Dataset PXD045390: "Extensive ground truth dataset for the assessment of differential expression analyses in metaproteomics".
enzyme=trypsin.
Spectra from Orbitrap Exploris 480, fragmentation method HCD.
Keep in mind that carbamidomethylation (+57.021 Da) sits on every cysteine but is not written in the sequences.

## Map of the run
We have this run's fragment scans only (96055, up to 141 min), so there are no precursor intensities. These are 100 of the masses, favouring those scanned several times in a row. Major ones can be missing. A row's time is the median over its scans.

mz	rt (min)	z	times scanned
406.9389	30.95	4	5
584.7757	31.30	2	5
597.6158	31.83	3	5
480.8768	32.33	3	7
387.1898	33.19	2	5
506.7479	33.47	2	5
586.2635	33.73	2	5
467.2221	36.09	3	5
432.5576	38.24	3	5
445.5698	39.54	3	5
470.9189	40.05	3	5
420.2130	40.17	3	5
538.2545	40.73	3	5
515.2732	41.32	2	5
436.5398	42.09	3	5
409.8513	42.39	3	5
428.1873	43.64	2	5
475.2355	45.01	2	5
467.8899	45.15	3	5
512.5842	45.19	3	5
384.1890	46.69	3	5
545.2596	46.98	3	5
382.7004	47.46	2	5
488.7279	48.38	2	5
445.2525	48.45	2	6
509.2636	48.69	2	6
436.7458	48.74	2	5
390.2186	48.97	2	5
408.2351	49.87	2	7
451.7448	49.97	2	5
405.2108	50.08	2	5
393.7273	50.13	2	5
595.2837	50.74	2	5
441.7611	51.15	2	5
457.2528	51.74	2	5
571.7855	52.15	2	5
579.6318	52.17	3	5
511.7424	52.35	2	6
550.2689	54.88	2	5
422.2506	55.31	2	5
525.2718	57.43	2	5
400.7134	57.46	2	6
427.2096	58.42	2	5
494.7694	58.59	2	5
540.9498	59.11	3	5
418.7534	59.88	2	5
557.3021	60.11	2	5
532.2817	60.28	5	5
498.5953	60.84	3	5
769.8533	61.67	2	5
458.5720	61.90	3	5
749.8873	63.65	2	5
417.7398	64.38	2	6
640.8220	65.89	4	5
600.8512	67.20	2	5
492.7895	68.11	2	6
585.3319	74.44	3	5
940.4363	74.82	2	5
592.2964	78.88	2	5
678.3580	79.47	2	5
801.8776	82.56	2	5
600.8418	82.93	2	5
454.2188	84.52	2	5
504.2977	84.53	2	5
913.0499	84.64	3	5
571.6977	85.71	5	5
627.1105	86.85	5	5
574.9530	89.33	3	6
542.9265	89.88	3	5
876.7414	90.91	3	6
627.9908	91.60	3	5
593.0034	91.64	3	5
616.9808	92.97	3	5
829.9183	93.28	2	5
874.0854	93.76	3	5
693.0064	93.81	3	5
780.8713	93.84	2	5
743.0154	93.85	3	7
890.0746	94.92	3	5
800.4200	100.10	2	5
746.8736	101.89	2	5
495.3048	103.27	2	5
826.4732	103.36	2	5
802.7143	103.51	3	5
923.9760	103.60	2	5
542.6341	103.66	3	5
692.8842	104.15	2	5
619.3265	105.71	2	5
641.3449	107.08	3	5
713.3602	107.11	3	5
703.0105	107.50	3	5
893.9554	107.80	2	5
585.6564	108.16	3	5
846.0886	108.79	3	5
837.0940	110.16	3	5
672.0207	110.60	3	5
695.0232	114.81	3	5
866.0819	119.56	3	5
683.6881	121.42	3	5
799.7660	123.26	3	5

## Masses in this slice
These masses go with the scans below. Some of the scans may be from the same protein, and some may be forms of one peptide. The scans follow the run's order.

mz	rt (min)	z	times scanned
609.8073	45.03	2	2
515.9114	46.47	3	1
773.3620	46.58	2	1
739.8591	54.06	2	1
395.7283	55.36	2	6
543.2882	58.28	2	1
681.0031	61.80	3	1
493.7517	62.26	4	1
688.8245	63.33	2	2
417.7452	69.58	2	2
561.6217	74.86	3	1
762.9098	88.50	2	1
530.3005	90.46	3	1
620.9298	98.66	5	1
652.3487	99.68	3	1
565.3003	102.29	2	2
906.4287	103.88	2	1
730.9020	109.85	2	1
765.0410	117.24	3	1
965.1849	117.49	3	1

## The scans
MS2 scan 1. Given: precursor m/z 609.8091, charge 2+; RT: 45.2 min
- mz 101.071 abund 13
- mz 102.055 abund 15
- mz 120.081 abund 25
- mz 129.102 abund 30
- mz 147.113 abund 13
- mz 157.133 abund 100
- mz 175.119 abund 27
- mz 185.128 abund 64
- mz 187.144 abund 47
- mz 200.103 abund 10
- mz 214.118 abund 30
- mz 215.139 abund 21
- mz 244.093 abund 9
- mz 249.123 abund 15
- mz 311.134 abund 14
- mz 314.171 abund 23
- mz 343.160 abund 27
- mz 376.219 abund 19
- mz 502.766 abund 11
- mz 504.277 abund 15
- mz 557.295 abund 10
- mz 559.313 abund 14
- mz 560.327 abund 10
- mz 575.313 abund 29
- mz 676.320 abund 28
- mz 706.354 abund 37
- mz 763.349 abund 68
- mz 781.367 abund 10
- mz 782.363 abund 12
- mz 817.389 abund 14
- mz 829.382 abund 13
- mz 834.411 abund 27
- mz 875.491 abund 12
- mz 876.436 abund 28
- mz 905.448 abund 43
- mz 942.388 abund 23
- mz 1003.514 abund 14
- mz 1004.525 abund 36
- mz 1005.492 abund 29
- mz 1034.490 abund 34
Identified fragments: 147.11 y1 +K, 376.22 y3 +TQ, 504.28 y4 +Q, 575.31 y5 +A, 706.35 y6 +M, 834.41 y7 +Q, 905.45 y8 +A, 1034.49 y9 +E, 185.13 b2 +AL, 314.17 b3 +E, 129.10 y1-H2O, 817.39 y7-NH3, 157.13 a2, 200.10 internal AQ, 101.07 immonium Q, 102.06 immonium E
Possible identities: {"ALEAQMAQTQK": "99%"}
Protein: histidine kinase (RL2640, Q1MFZ5, Rhizobium johnstonii)
Looks chimeric with: VNELSGGMQQR (2+, m/z 609.80): 175.12 y1, 214.12 b2, 343.16 b3, 676.32 y6, 763.35 y7, 876.44 y8

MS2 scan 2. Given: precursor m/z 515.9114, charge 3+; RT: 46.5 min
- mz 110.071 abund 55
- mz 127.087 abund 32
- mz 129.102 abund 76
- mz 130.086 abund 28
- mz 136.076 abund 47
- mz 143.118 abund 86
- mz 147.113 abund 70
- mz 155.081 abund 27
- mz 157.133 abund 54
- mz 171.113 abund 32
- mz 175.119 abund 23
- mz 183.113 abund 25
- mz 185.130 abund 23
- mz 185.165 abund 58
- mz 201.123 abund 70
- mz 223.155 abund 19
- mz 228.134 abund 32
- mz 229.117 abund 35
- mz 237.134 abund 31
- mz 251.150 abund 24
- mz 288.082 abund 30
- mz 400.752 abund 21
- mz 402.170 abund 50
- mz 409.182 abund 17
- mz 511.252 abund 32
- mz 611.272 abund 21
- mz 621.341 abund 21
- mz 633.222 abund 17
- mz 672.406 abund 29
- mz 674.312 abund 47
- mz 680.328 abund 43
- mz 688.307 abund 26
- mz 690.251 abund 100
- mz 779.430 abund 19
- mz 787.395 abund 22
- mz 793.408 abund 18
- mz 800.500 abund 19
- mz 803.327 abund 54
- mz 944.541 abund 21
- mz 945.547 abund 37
Identified fragments: 175.12 y1 +R, 611.27 y11++, 688.31 y13++ +GP, 171.11 b2 +AV, 228.13 b3 +G, 143.12 a2, 110.07 immonium H, 136.08 immonium Y
Possible identities: {"AVGPGSNSSGAHWYR": "90%"}
Protein: histidine kinase (RL2640, Q1MFZ5, Rhizobium johnstonii)

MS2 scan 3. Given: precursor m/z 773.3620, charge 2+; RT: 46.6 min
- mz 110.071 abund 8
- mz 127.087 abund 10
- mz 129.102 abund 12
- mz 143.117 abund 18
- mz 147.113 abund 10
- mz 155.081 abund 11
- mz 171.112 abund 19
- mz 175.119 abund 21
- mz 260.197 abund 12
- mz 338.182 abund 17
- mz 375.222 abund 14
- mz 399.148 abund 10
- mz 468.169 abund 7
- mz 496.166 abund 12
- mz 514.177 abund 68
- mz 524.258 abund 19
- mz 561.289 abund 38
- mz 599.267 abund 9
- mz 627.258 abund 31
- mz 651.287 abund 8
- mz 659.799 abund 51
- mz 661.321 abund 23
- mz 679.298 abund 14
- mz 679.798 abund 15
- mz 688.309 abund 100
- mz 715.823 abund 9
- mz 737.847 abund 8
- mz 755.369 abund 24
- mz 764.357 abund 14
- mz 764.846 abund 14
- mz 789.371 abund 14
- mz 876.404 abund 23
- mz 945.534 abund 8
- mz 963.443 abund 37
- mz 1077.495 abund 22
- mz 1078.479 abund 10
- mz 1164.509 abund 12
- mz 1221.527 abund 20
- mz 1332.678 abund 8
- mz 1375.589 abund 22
Same neutral mass as scan 2, in a different charge state and at about the same time. Shared peaks include scan 2's b2, y1 and y13++.
Identified fragments: 175.12 y1 +R, 338.18 y2 +Y, 524.26 y3 +W, 661.32 y4 +H, 789.37 y6 +GA, 876.40 y7 +S, 963.44 y8 +S, 1077.50 y9 +N, 1164.51 y10 +S, 1221.53 y11 +G, 659.80 y12++ +P, 1375.59 y13 +G, 688.31 y13++, 737.85 y14++ +V, 171.11 b2 +AV, 651.29 y12-NH3++, 679.30 y13-H2O++, 679.80 y13-NH3++, 143.12 a2, 764.36 parent-H2O++, 764.85 parent-NH3++, 127.09 internal GP-CO, 155.08 internal GP, 110.07 immonium H
Possible identities: {"AVGPGSNSSGAHWYR": "99%"}
Protein: histidine kinase (RL2640, Q1MFZ5, Rhizobium johnstonii)

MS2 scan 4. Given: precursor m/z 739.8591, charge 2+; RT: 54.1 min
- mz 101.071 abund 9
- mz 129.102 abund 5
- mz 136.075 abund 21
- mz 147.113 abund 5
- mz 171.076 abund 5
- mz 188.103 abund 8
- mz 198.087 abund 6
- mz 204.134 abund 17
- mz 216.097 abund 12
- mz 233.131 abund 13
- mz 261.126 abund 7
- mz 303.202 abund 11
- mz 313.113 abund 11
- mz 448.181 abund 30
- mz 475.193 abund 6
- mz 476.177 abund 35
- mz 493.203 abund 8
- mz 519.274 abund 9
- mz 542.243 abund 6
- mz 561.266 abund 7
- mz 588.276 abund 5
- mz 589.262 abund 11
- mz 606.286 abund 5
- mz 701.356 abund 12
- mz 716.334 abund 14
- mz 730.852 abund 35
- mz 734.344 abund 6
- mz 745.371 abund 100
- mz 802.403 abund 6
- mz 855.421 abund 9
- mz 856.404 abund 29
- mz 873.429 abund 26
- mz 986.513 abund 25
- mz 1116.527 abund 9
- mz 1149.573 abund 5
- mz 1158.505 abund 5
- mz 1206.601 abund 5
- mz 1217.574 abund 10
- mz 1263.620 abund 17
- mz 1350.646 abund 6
Identified fragments: 147.11 y1 +K, 204.13 y2 +G, 303.20 y3 +V, 519.27 y5 +SE, 745.37 y7 +PE, 873.43 y8 +Q, 986.51 y9 +I, 1149.57 y10 +Y, 1206.60 y11 +G, 1263.62 y12 +G, 1350.65 y13 +S, 216.10 b2 +QS, 493.20 b5 +GGY, 606.29 b6 +I, 734.34 b7 +Q, 129.10 y1-H2O, 855.42 y8-H2O, 856.40 y8-NH3, 198.09 b2-H2O, 313.11 b4-NH3, 475.19 b5-H2O, 476.18 b5-NH3, 588.28 b6-H2O, 589.26 b6-NH3, 716.33 b7-H2O, 1158.51 b11-H2O, 101.07 a1, 188.10 a2, 730.85 parent-H2O++, 542.24 internal PESEV, 136.08 immonium Y
Possible identities: {"QSGGYIQPESEVGK": "99%"}
Protein: histidine kinase (RL2640, Q1MFZ5, Rhizobium johnstonii)

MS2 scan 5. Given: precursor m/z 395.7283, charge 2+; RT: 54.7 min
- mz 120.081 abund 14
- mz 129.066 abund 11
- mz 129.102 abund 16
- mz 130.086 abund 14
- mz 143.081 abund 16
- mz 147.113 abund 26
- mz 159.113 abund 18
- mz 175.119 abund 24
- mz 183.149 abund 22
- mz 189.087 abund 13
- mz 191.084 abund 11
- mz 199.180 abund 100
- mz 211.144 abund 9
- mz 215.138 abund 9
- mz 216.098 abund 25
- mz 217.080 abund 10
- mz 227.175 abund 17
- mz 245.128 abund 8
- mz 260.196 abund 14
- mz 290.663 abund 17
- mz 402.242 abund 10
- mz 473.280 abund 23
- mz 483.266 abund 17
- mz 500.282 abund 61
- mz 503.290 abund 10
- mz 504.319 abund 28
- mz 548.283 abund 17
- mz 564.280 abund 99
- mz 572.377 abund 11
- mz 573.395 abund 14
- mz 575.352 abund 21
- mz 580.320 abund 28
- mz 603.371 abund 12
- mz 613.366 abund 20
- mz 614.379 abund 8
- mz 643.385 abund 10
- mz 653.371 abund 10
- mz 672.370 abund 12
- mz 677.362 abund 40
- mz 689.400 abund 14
Identified fragments: 147.11 y1 +K, 260.20 y2 +L, 504.32 y4 +PF, 575.35 y5 +A, 689.40 y6 +N, 216.10 b2 +TN, 129.10 y1-H2O, 130.09 y1-NH3, 672.37 y6-NH3, 120.08 immonium F
Possible identities: {"TNAPFLK": "99%"}
Protein: histidine kinase (RL2640, Q1MFZ5, Rhizobium johnstonii)

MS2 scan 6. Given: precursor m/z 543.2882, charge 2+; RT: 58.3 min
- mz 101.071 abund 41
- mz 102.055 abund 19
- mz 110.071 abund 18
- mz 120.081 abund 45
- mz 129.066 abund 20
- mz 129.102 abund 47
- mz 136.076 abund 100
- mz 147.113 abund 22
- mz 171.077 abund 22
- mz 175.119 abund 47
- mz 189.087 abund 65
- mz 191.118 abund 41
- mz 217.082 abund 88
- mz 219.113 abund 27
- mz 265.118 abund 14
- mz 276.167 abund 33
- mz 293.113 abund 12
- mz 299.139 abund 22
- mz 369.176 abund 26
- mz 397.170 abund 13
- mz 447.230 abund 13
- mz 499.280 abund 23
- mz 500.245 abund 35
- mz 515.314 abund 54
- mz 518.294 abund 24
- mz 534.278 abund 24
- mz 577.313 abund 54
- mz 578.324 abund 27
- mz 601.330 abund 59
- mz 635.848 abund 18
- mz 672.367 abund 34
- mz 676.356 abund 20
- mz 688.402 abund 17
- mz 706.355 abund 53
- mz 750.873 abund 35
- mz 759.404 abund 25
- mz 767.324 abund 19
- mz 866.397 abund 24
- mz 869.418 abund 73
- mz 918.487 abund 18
Identified fragments: 175.12 y1 +R, 276.17 y2 +T, 601.33 y5 +PLD, 672.37 y6 +A, 397.17 b4-NH3, 101.07 a1, 534.28 parent-H2O++
Possible identities: {"QGDIAPLDTR": "90%"}
Protein: histidine kinase (RL2640, Q1MFZ5, Rhizobium johnstonii)

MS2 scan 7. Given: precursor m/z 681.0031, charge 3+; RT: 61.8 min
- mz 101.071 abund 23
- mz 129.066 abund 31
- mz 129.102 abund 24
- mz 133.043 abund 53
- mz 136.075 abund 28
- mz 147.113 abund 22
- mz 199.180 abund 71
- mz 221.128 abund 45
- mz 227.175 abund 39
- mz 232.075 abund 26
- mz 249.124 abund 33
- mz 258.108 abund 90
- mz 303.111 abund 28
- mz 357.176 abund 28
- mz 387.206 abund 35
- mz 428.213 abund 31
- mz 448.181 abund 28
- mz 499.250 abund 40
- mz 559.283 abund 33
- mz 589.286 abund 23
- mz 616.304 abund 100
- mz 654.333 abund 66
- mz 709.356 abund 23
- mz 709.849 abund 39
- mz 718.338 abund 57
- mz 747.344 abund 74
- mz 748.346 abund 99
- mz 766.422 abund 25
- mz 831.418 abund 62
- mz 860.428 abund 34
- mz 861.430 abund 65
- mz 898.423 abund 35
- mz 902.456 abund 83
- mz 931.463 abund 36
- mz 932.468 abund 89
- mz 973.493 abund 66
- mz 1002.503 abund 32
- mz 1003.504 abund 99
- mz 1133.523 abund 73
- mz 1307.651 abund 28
Identified fragments: 766.42 y7, 1307.65 y12, 654.33 y12++, 860.43 b17++, 709.36 y13-H2O++, 709.85 y13-NH3++, 101.07 a1, 136.08 immonium Y
Possible identities: {"QSGGYIQPESEVGKGTTFR": "60%"}
Protein: histidine kinase (RL2640, Q1MFZ5, Rhizobium johnstonii), if the peptide is right

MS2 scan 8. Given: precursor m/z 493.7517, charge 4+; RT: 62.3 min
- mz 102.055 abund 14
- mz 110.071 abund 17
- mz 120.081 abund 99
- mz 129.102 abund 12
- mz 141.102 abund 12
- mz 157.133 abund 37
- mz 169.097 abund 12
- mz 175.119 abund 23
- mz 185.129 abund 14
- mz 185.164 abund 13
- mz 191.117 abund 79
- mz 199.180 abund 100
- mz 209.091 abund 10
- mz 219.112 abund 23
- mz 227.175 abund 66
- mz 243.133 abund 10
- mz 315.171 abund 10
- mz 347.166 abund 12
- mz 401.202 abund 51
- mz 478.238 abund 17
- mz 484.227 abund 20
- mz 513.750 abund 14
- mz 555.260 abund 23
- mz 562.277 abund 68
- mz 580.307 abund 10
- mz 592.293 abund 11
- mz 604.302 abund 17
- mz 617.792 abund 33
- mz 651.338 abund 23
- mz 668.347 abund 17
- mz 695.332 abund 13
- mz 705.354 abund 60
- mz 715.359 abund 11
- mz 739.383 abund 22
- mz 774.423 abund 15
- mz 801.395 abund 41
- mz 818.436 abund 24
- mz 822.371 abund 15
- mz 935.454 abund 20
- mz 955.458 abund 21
Identified fragments: 175.12 y1 +R, 604.30 y5, 705.35 y6 +T, 818.44 y7 +I, 651.34 y12++, 219.11 b2 +AF, 401.20 y7-NH3++, 191.12 a2, 199.18 internal LI-CO, 227.18 internal LI, 102.06 immonium E, 110.07 immonium H, 120.08 immonium F
Possible identities: {"AFLNSHPDGTLITDEKGR at M+1": "50%", "AFLN[Deamidated]SHPDGTLITDEKGR": "40%"}
Deamidation and a 13C precursor both add about 1 Da.
Protein: histidine kinase (RL2640, Q1MFZ5, Rhizobium johnstonii)

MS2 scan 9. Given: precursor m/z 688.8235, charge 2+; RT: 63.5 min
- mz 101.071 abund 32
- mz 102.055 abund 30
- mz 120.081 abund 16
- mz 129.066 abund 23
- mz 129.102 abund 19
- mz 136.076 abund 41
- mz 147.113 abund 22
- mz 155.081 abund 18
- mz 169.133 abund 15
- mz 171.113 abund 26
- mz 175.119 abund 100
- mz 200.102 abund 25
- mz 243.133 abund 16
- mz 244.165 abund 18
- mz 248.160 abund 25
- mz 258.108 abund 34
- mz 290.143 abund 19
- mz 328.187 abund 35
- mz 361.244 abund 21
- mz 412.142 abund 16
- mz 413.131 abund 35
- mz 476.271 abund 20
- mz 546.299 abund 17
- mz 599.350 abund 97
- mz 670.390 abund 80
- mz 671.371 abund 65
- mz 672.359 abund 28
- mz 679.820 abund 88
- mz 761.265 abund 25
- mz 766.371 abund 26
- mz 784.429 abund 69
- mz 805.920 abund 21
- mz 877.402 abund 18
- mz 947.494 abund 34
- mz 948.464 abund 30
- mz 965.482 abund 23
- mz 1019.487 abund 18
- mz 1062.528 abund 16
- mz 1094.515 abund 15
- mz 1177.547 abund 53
Identified fragments: 175.12 y1 +R, 290.14 y2 +D, 599.35 y5 +PLV, 670.39 y6 +A, 784.43 y7 +N, 947.49 y8 +Y, 1062.53 y9 +D, 1177.55 y10 +D, 200.10 b2 +QA, 412.14 b4-H2O, 413.13 b4-NH3, 101.07 a1, 679.82 parent-H2O++, 328.19 internal LVD, 136.08 immonium Y
Possible identities: {"QADDYNAPLVDR": "99%"}
Protein: histidine kinase (RL2640, Q1MFZ5, Rhizobium johnstonii)

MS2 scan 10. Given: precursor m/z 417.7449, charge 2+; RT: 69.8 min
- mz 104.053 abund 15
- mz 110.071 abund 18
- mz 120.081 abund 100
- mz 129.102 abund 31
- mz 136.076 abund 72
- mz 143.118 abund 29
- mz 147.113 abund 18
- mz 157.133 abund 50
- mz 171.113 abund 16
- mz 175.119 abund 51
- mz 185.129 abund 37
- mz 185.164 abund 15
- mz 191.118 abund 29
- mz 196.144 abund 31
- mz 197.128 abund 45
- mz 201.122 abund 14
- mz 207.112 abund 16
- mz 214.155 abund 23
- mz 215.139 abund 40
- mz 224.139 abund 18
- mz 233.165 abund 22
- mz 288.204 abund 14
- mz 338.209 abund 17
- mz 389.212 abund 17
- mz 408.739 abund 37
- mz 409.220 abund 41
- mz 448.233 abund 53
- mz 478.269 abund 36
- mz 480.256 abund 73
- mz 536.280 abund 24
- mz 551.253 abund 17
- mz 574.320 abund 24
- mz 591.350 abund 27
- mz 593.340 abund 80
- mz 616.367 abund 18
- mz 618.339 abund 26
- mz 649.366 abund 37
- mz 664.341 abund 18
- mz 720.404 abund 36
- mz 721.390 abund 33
Identified fragments: 175.12 y1 +R, 409.22 y3 +FS, 480.26 y4 +A, 593.34 y5 +L, 224.14 b2-H2O, 338.21 b3-NH3, 214.16 a2, 408.74 parent-H2O++, 120.08 immonium F
Possible identities: {"QLLAFSR": "95%"}
Protein: histidine kinase (RL2640, Q1MFZ5, Rhizobium johnstonii)

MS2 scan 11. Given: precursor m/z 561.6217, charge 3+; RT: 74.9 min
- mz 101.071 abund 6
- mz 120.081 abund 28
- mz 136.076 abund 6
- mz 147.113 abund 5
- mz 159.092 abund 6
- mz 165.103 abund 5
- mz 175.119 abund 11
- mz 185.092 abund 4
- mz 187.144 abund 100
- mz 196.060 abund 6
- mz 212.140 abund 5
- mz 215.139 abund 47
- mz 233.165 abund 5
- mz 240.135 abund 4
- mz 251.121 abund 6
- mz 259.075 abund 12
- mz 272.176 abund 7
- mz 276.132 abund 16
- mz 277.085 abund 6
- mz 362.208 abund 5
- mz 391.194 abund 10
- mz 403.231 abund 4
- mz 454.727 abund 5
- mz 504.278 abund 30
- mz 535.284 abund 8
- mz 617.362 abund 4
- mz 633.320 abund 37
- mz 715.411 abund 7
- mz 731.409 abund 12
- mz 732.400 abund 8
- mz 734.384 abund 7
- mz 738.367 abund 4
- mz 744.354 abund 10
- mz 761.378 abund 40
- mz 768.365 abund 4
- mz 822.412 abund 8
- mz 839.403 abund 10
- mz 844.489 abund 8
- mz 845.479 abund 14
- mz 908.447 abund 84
Identified fragments: no assignments
Possible identities: no confident match
Seems to contain ions of: EM[Oxidation]LNILSER (2+, m/z 560.79): 175.12 y1, 277.09 b2, 391.19 y3, 504.28 y4, 617.36 y5, 731.41 y6, 844.49 y7

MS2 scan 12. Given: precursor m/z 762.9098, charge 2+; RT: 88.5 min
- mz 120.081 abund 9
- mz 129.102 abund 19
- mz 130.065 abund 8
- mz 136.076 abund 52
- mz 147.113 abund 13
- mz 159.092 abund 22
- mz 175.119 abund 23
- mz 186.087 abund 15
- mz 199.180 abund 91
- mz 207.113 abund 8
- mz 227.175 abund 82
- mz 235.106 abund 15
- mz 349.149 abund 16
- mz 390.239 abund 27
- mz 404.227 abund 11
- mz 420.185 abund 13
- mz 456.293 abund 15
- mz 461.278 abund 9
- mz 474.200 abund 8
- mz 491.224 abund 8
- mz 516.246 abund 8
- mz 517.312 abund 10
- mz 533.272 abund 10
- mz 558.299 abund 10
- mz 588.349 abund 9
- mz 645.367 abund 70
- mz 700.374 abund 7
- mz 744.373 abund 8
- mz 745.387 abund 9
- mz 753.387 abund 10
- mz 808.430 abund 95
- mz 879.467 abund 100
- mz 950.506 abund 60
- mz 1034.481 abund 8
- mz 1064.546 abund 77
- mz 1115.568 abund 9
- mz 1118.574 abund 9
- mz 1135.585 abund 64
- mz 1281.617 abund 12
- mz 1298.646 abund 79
Identified fragments: 175.12 y1 +R, 404.23 y4 +TGA, 517.31 y5 +L, 588.35 y6 +A, 645.37 y7 +G, 808.43 y8 +Y, 879.47 y9 +A, 950.51 y10 +A, 1064.55 y11 +N, 1135.59 y12 +A, 1298.65 y13 +Y, 227.18 b2 +II, 390.24 b3 +Y, 461.28 b4 +A, 1281.62 y13-NH3, 199.18 a2, 186.09 internal AN, 207.11 internal YA-CO, 235.11 internal YA, 349.15 internal YAN, 420.19 internal YANA, 136.08 immonium Y
Possible identities: {"IIYANAAYGALTGAR": "99%"}
Protein: histidine kinase (RL2640, Q1MFZ5, Rhizobium johnstonii)

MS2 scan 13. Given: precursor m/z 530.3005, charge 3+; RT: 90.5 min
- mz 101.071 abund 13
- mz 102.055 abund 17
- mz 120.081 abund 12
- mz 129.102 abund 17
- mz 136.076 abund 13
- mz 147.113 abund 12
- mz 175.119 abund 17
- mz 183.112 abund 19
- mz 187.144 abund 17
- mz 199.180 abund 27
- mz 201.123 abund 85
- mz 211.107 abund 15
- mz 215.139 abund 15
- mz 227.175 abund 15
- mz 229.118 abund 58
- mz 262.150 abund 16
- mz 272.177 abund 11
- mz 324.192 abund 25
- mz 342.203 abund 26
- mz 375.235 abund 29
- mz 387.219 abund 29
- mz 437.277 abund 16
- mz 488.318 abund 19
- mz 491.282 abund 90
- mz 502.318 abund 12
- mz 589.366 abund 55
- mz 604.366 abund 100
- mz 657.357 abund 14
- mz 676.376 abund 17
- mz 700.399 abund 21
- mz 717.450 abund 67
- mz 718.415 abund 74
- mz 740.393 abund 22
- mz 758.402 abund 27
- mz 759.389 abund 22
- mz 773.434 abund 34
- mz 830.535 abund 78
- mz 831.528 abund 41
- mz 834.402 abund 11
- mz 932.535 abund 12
Identified fragments: 175.12 y1 +R, 262.15 y2 +S, 375.24 y3 +L, 488.32 y4 +L, 589.37 y5 +T, 718.42 y6 +E, 932.54 y8 +TL, 657.36 b6, 758.40 b7 +T, 700.40 y6-H2O, 183.11 b2-NH3, 740.39 b7-H2O, 101.07 immonium Q, 102.06 immonium E
Possible identities: {"KATEVQTLETLLSR": "99%"}
Protein: histidine kinase (RL2640, Q1MFZ5, Rhizobium johnstonii)
Looks chimeric with: EVLLLGSSLK (2+, m/z 529.83): 147.11 y1, 229.12 b2, 342.20 b3, 491.28 y5, 604.37 y6, 717.45 y7, 830.54 y8

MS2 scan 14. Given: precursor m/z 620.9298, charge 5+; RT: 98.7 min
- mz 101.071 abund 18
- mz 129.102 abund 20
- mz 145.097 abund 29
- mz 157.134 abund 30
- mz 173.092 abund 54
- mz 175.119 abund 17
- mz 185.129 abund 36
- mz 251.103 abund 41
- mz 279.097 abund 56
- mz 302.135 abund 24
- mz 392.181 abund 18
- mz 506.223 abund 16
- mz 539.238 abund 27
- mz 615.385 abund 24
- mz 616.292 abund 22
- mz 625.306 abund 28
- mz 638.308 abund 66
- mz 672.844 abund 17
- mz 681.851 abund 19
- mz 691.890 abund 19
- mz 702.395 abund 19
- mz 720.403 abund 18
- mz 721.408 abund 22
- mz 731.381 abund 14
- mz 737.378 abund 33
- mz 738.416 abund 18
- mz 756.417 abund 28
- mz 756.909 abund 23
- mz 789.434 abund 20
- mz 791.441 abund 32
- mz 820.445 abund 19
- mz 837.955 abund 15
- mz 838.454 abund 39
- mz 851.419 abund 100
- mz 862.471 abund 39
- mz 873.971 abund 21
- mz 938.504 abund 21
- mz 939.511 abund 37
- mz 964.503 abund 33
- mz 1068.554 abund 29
Identified fragments: 145.10 y3++ +AAK, 615.39 y7, 691.89 y14++, 756.42 y15++ +E, 820.45 y16++ +Q, 625.31 b11++, 681.85 b12++ +I, 731.38 b13++ +V, 129.10 y1-H2O, 672.84 b12-H2O++, 851.42 b15-NH3++, 101.07 immonium Q
Possible identities: {"DDLEKAPHLETIVQESDRPQLAAALAAAK": "90%"}
Protein: histidine kinase (RL2640, Q1MFZ5, Rhizobium johnstonii)
Looks chimeric with: DYINVVCGFR (2+, m/z 621.80): 175.12 y1, 279.10 b2, 392.18 b3, 506.22 b4, 539.24 y4, 638.31 y5, 737.38 y6, 964.50 y8

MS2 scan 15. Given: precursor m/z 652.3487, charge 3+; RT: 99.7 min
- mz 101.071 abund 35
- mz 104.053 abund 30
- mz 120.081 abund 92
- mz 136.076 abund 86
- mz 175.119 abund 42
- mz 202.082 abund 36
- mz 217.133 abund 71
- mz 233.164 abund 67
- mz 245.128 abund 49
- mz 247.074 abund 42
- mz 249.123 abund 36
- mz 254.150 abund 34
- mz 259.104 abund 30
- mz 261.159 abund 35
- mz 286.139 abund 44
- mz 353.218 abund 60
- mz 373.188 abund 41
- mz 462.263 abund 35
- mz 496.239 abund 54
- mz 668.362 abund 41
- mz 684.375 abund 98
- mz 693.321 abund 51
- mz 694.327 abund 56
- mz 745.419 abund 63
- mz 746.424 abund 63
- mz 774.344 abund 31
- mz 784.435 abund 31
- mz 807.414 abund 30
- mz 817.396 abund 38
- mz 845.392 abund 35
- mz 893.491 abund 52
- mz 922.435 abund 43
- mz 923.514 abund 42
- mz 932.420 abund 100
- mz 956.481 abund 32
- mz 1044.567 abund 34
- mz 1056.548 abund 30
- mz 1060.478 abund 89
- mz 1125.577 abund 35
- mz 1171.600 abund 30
Identified fragments: 175.12 y1 +R, 817.40 y7, 684.38 y12++, 784.44 y14++ +SL, 202.08 b2 +SN, 259.10 b3 +G, 101.07 immonium Q, 104.05 immonium M
Possible identities: {"SNGQSLPVQIIHSVTSMR at M+1": "85%"}
Protein: histidine kinase (RL2640, Q1MFZ5, Rhizobium johnstonii)

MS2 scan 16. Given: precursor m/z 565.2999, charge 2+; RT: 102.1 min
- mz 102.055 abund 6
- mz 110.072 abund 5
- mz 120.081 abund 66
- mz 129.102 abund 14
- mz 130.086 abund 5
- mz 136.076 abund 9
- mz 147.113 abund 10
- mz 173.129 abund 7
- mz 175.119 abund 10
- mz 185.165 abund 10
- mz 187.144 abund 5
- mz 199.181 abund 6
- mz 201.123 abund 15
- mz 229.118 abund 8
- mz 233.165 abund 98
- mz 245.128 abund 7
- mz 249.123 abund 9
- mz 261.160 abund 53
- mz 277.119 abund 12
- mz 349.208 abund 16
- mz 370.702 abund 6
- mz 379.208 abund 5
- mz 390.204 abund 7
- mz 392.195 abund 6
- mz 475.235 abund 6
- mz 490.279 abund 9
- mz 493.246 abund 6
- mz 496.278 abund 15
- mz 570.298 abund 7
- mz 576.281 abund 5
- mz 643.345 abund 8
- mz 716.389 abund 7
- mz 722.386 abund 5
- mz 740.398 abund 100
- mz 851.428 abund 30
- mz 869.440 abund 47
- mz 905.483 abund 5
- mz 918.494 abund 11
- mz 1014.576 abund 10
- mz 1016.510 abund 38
Identified fragments: 147.11 y1 +K, 349.21 y3 +TT, 496.28 y4 +F, 643.35 y5 +F, 740.40 y6 +P, 370.70 y6++, 869.44 y7 +E, 1016.51 y8 +F, 261.16 b2 +IF, 390.20 b3 +E, 129.10 y1-H2O, 130.09 y1-NH3, 722.39 y6-H2O, 851.43 y7-H2O, 233.17 a2, 245.13 internal PF, 249.12 internal FT, 277.12 internal FE, 392.20 internal PFF, 493.25 internal PFFT, 102.06 immonium E, 120.08 immonium F
Possible identities: {"IFEPFFTTK": "98%"}
Protein: histidine kinase (RL2640, Q1MFZ5, Rhizobium johnstonii)

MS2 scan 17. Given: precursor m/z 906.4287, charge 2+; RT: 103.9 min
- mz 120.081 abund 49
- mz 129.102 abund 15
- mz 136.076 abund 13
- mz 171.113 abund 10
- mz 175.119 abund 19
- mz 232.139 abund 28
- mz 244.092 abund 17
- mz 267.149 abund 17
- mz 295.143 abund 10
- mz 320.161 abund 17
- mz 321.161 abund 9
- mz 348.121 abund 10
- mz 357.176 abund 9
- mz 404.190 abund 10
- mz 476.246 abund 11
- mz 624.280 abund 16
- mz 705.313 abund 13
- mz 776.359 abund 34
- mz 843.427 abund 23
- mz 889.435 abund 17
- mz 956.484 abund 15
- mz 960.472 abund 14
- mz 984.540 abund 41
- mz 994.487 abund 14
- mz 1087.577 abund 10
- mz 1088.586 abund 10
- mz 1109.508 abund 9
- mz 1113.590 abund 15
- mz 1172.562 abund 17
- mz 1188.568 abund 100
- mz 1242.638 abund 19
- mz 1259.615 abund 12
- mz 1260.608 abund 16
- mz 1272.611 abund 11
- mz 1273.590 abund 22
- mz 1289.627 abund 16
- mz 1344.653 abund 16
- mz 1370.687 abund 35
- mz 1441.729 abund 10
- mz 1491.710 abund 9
Identified fragments: 175.12 y1 +R, 232.14 y2 +G, 404.19 y4 +GD, 705.31 y7 +SVD, 776.36 y8 +A, 889.44 y9 +I, 960.47 y10 +A, 1188.57 y12 +PM, 1289.63 y13 +T, 295.14 b2 +FF, 624.28 b5 +NNT, 1272.61 y13-NH3, 267.15 a2, 120.08 immonium F
Possible identities: {"FFNNTPMAIASVDGDGR": "90%"}
Protein: histidine kinase (RL2640, Q1MFZ5, Rhizobium johnstonii) (or a close relative)
Looks chimeric with: GILSAGAEEPNALIDVSR (2+, m/z 906.48): 171.11 b2, 476.25 y4, 1113.59 y10, 1242.64 y11, 1370.69 y13, 1441.73 y14

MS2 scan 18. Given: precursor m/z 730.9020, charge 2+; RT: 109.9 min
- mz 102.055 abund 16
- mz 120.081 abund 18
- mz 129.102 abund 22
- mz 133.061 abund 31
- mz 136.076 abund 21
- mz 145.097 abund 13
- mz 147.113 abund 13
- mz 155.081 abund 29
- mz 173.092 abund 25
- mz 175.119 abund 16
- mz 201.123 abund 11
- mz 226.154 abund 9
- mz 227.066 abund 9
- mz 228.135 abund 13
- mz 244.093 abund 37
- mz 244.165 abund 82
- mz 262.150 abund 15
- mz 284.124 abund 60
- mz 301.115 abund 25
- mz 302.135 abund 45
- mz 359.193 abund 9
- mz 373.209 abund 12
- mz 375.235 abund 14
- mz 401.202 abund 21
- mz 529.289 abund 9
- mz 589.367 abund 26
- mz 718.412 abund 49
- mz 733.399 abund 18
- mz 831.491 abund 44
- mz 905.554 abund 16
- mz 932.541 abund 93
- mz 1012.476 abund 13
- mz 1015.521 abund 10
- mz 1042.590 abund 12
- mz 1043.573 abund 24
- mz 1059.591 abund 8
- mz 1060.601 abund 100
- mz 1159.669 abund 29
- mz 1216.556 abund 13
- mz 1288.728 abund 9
Compared with scan 13, this peptide measures about 128.09 Da lighter. Recurring here: scan 13's y1, y2, y3, y5, y6 and y8.
Identified fragments: 175.12 y1 +R, 262.15 y2 +S, 375.24 y3 +L, 589.37 y5 +TL, 718.41 y6 +E, 831.49 y7 +L, 932.54 y8 +T, 1060.60 y9 +Q, 1159.67 y10 +V, 1288.73 y11 +E, 173.09 b2 +AT, 302.14 b3 +E, 401.20 b4 +V, 1042.59 y9-H2O, 1043.57 y9-NH3, 155.08 b2-H2O, 284.12 b3-H2O, 145.10 a2, 373.21 a4, 201.12 internal LS, 228.14 internal VQ, 102.06 immonium E
Possible identities: {"ATEVQTLETLLSR": "99%"}
Protein: histidine kinase (RL2640, Q1MFZ5, Rhizobium johnstonii)

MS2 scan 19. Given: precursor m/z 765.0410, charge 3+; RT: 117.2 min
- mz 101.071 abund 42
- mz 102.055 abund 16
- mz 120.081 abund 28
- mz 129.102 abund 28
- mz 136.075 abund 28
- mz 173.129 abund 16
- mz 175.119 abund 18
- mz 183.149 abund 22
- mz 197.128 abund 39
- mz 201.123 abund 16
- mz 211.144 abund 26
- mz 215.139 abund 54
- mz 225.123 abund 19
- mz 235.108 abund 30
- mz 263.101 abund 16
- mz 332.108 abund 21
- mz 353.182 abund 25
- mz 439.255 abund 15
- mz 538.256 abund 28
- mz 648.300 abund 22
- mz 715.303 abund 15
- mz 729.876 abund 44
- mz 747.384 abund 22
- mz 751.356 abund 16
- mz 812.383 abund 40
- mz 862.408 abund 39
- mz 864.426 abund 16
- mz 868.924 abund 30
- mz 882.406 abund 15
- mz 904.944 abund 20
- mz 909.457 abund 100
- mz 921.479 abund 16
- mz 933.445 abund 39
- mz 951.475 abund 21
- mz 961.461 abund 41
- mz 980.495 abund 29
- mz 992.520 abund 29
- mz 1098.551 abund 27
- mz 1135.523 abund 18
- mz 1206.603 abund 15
Identified fragments: 175.12 y1 +R, 909.46 y9, 980.50 y10 +A, 812.38 y15++, 868.92 y16++ +I, 961.46 y18++ +NA, 225.12 b2-H2O, 353.18 b3-H2O, 538.26 b5-H2O, 648.30 b11-NH3++, 102.06 a1, 215.14 a2, 235.11 internal FS, 101.07 immonium Q, 120.08 immonium F, 136.08 immonium Y
Possible identities: {"ELQNAIDYLDHAPAGFFSAGR at M+1": "90%"}
Protein: histidine kinase (RL2640, Q1MFZ5, Rhizobium johnstonii)

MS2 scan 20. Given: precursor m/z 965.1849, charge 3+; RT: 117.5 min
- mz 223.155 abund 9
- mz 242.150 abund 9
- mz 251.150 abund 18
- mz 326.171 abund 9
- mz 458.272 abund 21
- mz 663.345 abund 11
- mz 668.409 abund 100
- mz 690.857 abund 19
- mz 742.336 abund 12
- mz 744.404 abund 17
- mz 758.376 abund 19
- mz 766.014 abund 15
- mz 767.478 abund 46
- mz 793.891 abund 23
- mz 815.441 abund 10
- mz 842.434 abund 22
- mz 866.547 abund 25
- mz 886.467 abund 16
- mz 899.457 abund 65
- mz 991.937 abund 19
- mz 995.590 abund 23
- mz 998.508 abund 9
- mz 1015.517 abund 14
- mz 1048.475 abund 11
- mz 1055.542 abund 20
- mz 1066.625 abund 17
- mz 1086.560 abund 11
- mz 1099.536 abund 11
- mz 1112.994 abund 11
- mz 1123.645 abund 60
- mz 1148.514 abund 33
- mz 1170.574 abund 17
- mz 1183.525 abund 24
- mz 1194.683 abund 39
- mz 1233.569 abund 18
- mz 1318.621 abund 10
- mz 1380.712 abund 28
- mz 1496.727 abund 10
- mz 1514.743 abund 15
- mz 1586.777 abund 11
Identified fragments: 458.27 y4, 668.41 y6 +PL, 767.48 y7 +V, 866.55 y8 +V, 995.59 y9 +E, 1066.63 y10 +A, 1123.65 y11 +G, 1194.68 y12 +A, 251.15 b2 +HI, 744.40 b7, 815.44 b8 +A, 1015.52 b10 +AE, 1086.56 b11 +A, 758.38 b16++, 1586.78 b17 +A, 793.89 b17++, 663.35 b14-H2O++, 223.16 a2, 242.15 internal AVA
Possible identities: {"HIPEPAVAAEAGSIDGAIAGAEVVPLPVSR": "99%"}
Protein: histidine kinase (RL2640, Q1MFZ5, Rhizobium johnstonii)
Looks chimeric with: AGAMNAAYHVLGGTLSPLDGVGPDDLNIR (3+, m/z 965.49): 842.43 y7, 899.46 y8, 1055.54 y10, 1099.54 b11, 1170.57 y11, 1380.71 y13, 1514.74 b16

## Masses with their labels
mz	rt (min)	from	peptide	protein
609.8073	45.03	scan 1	ALEAQMAQTQK	histidine kinase (Q1MFZ5)
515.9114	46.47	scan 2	AVGPGSNSSGAHWYR	histidine kinase (Q1MFZ5)
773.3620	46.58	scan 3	AVGPGSNSSGAHWYR	histidine kinase (Q1MFZ5)
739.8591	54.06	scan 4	QSGGYIQPESEVGK	histidine kinase (Q1MFZ5)
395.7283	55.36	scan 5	TNAPFLK	histidine kinase (Q1MFZ5)
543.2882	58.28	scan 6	QGDIAPLDTR	histidine kinase (Q1MFZ5)
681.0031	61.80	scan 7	QSGGYIQPESEVGKGTTFR (uncertain)	histidine kinase (Q1MFZ5), if the peptide is right
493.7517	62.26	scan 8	AFLNSHPDGTLITDEKGR at M+1 (uncertain)	histidine kinase (Q1MFZ5)
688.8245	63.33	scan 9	QADDYNAPLVDR	histidine kinase (Q1MFZ5)
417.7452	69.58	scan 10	QLLAFSR	histidine kinase (Q1MFZ5)
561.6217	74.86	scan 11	not assigned	-
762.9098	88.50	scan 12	IIYANAAYGALTGAR	histidine kinase (Q1MFZ5)
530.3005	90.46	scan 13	KATEVQTLETLLSR	histidine kinase (Q1MFZ5)
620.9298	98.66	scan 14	DDLEKAPHLETIVQESDRPQLAAALAAAK	histidine kinase (Q1MFZ5)
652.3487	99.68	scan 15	SNGQSLPVQIIHSVTSMR at M+1	histidine kinase (Q1MFZ5)
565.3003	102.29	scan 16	IFEPFFTTK	histidine kinase (Q1MFZ5)
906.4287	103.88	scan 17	FFNNTPMAIASVDGDGR	histidine kinase (Q1MFZ5) (or a close relative)
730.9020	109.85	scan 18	ATEVQTLETLLSR	histidine kinase (Q1MFZ5)
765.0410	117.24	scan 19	ELQNAIDYLDHAPAGFFSAGR at M+1	histidine kinase (Q1MFZ5)
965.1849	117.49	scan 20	HIPEPAVAAEAGSIDGAIAGAEVVPLPVSR	histidine kinase (Q1MFZ5)

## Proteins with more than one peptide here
- Scans 1, 2, 3, 4, 5, 6, 8, 9, 10, 12, 13, 14, 15, 16, 17, 18, 19 and 20: 17 peptides of histidine kinase (RL2640, Q1MFZ5, Rhizobium johnstonii). These scans cover residues 6-17, 90-136, 166-180, 217-237, 300-317, 351-367, 371-377, 386-414, 417-426, 466-476, 535-541, 658-666, 685-698 and 709-738 of its 867 residues. 1 of the peptides could also come from a close relative. Scan 7 may belong here too.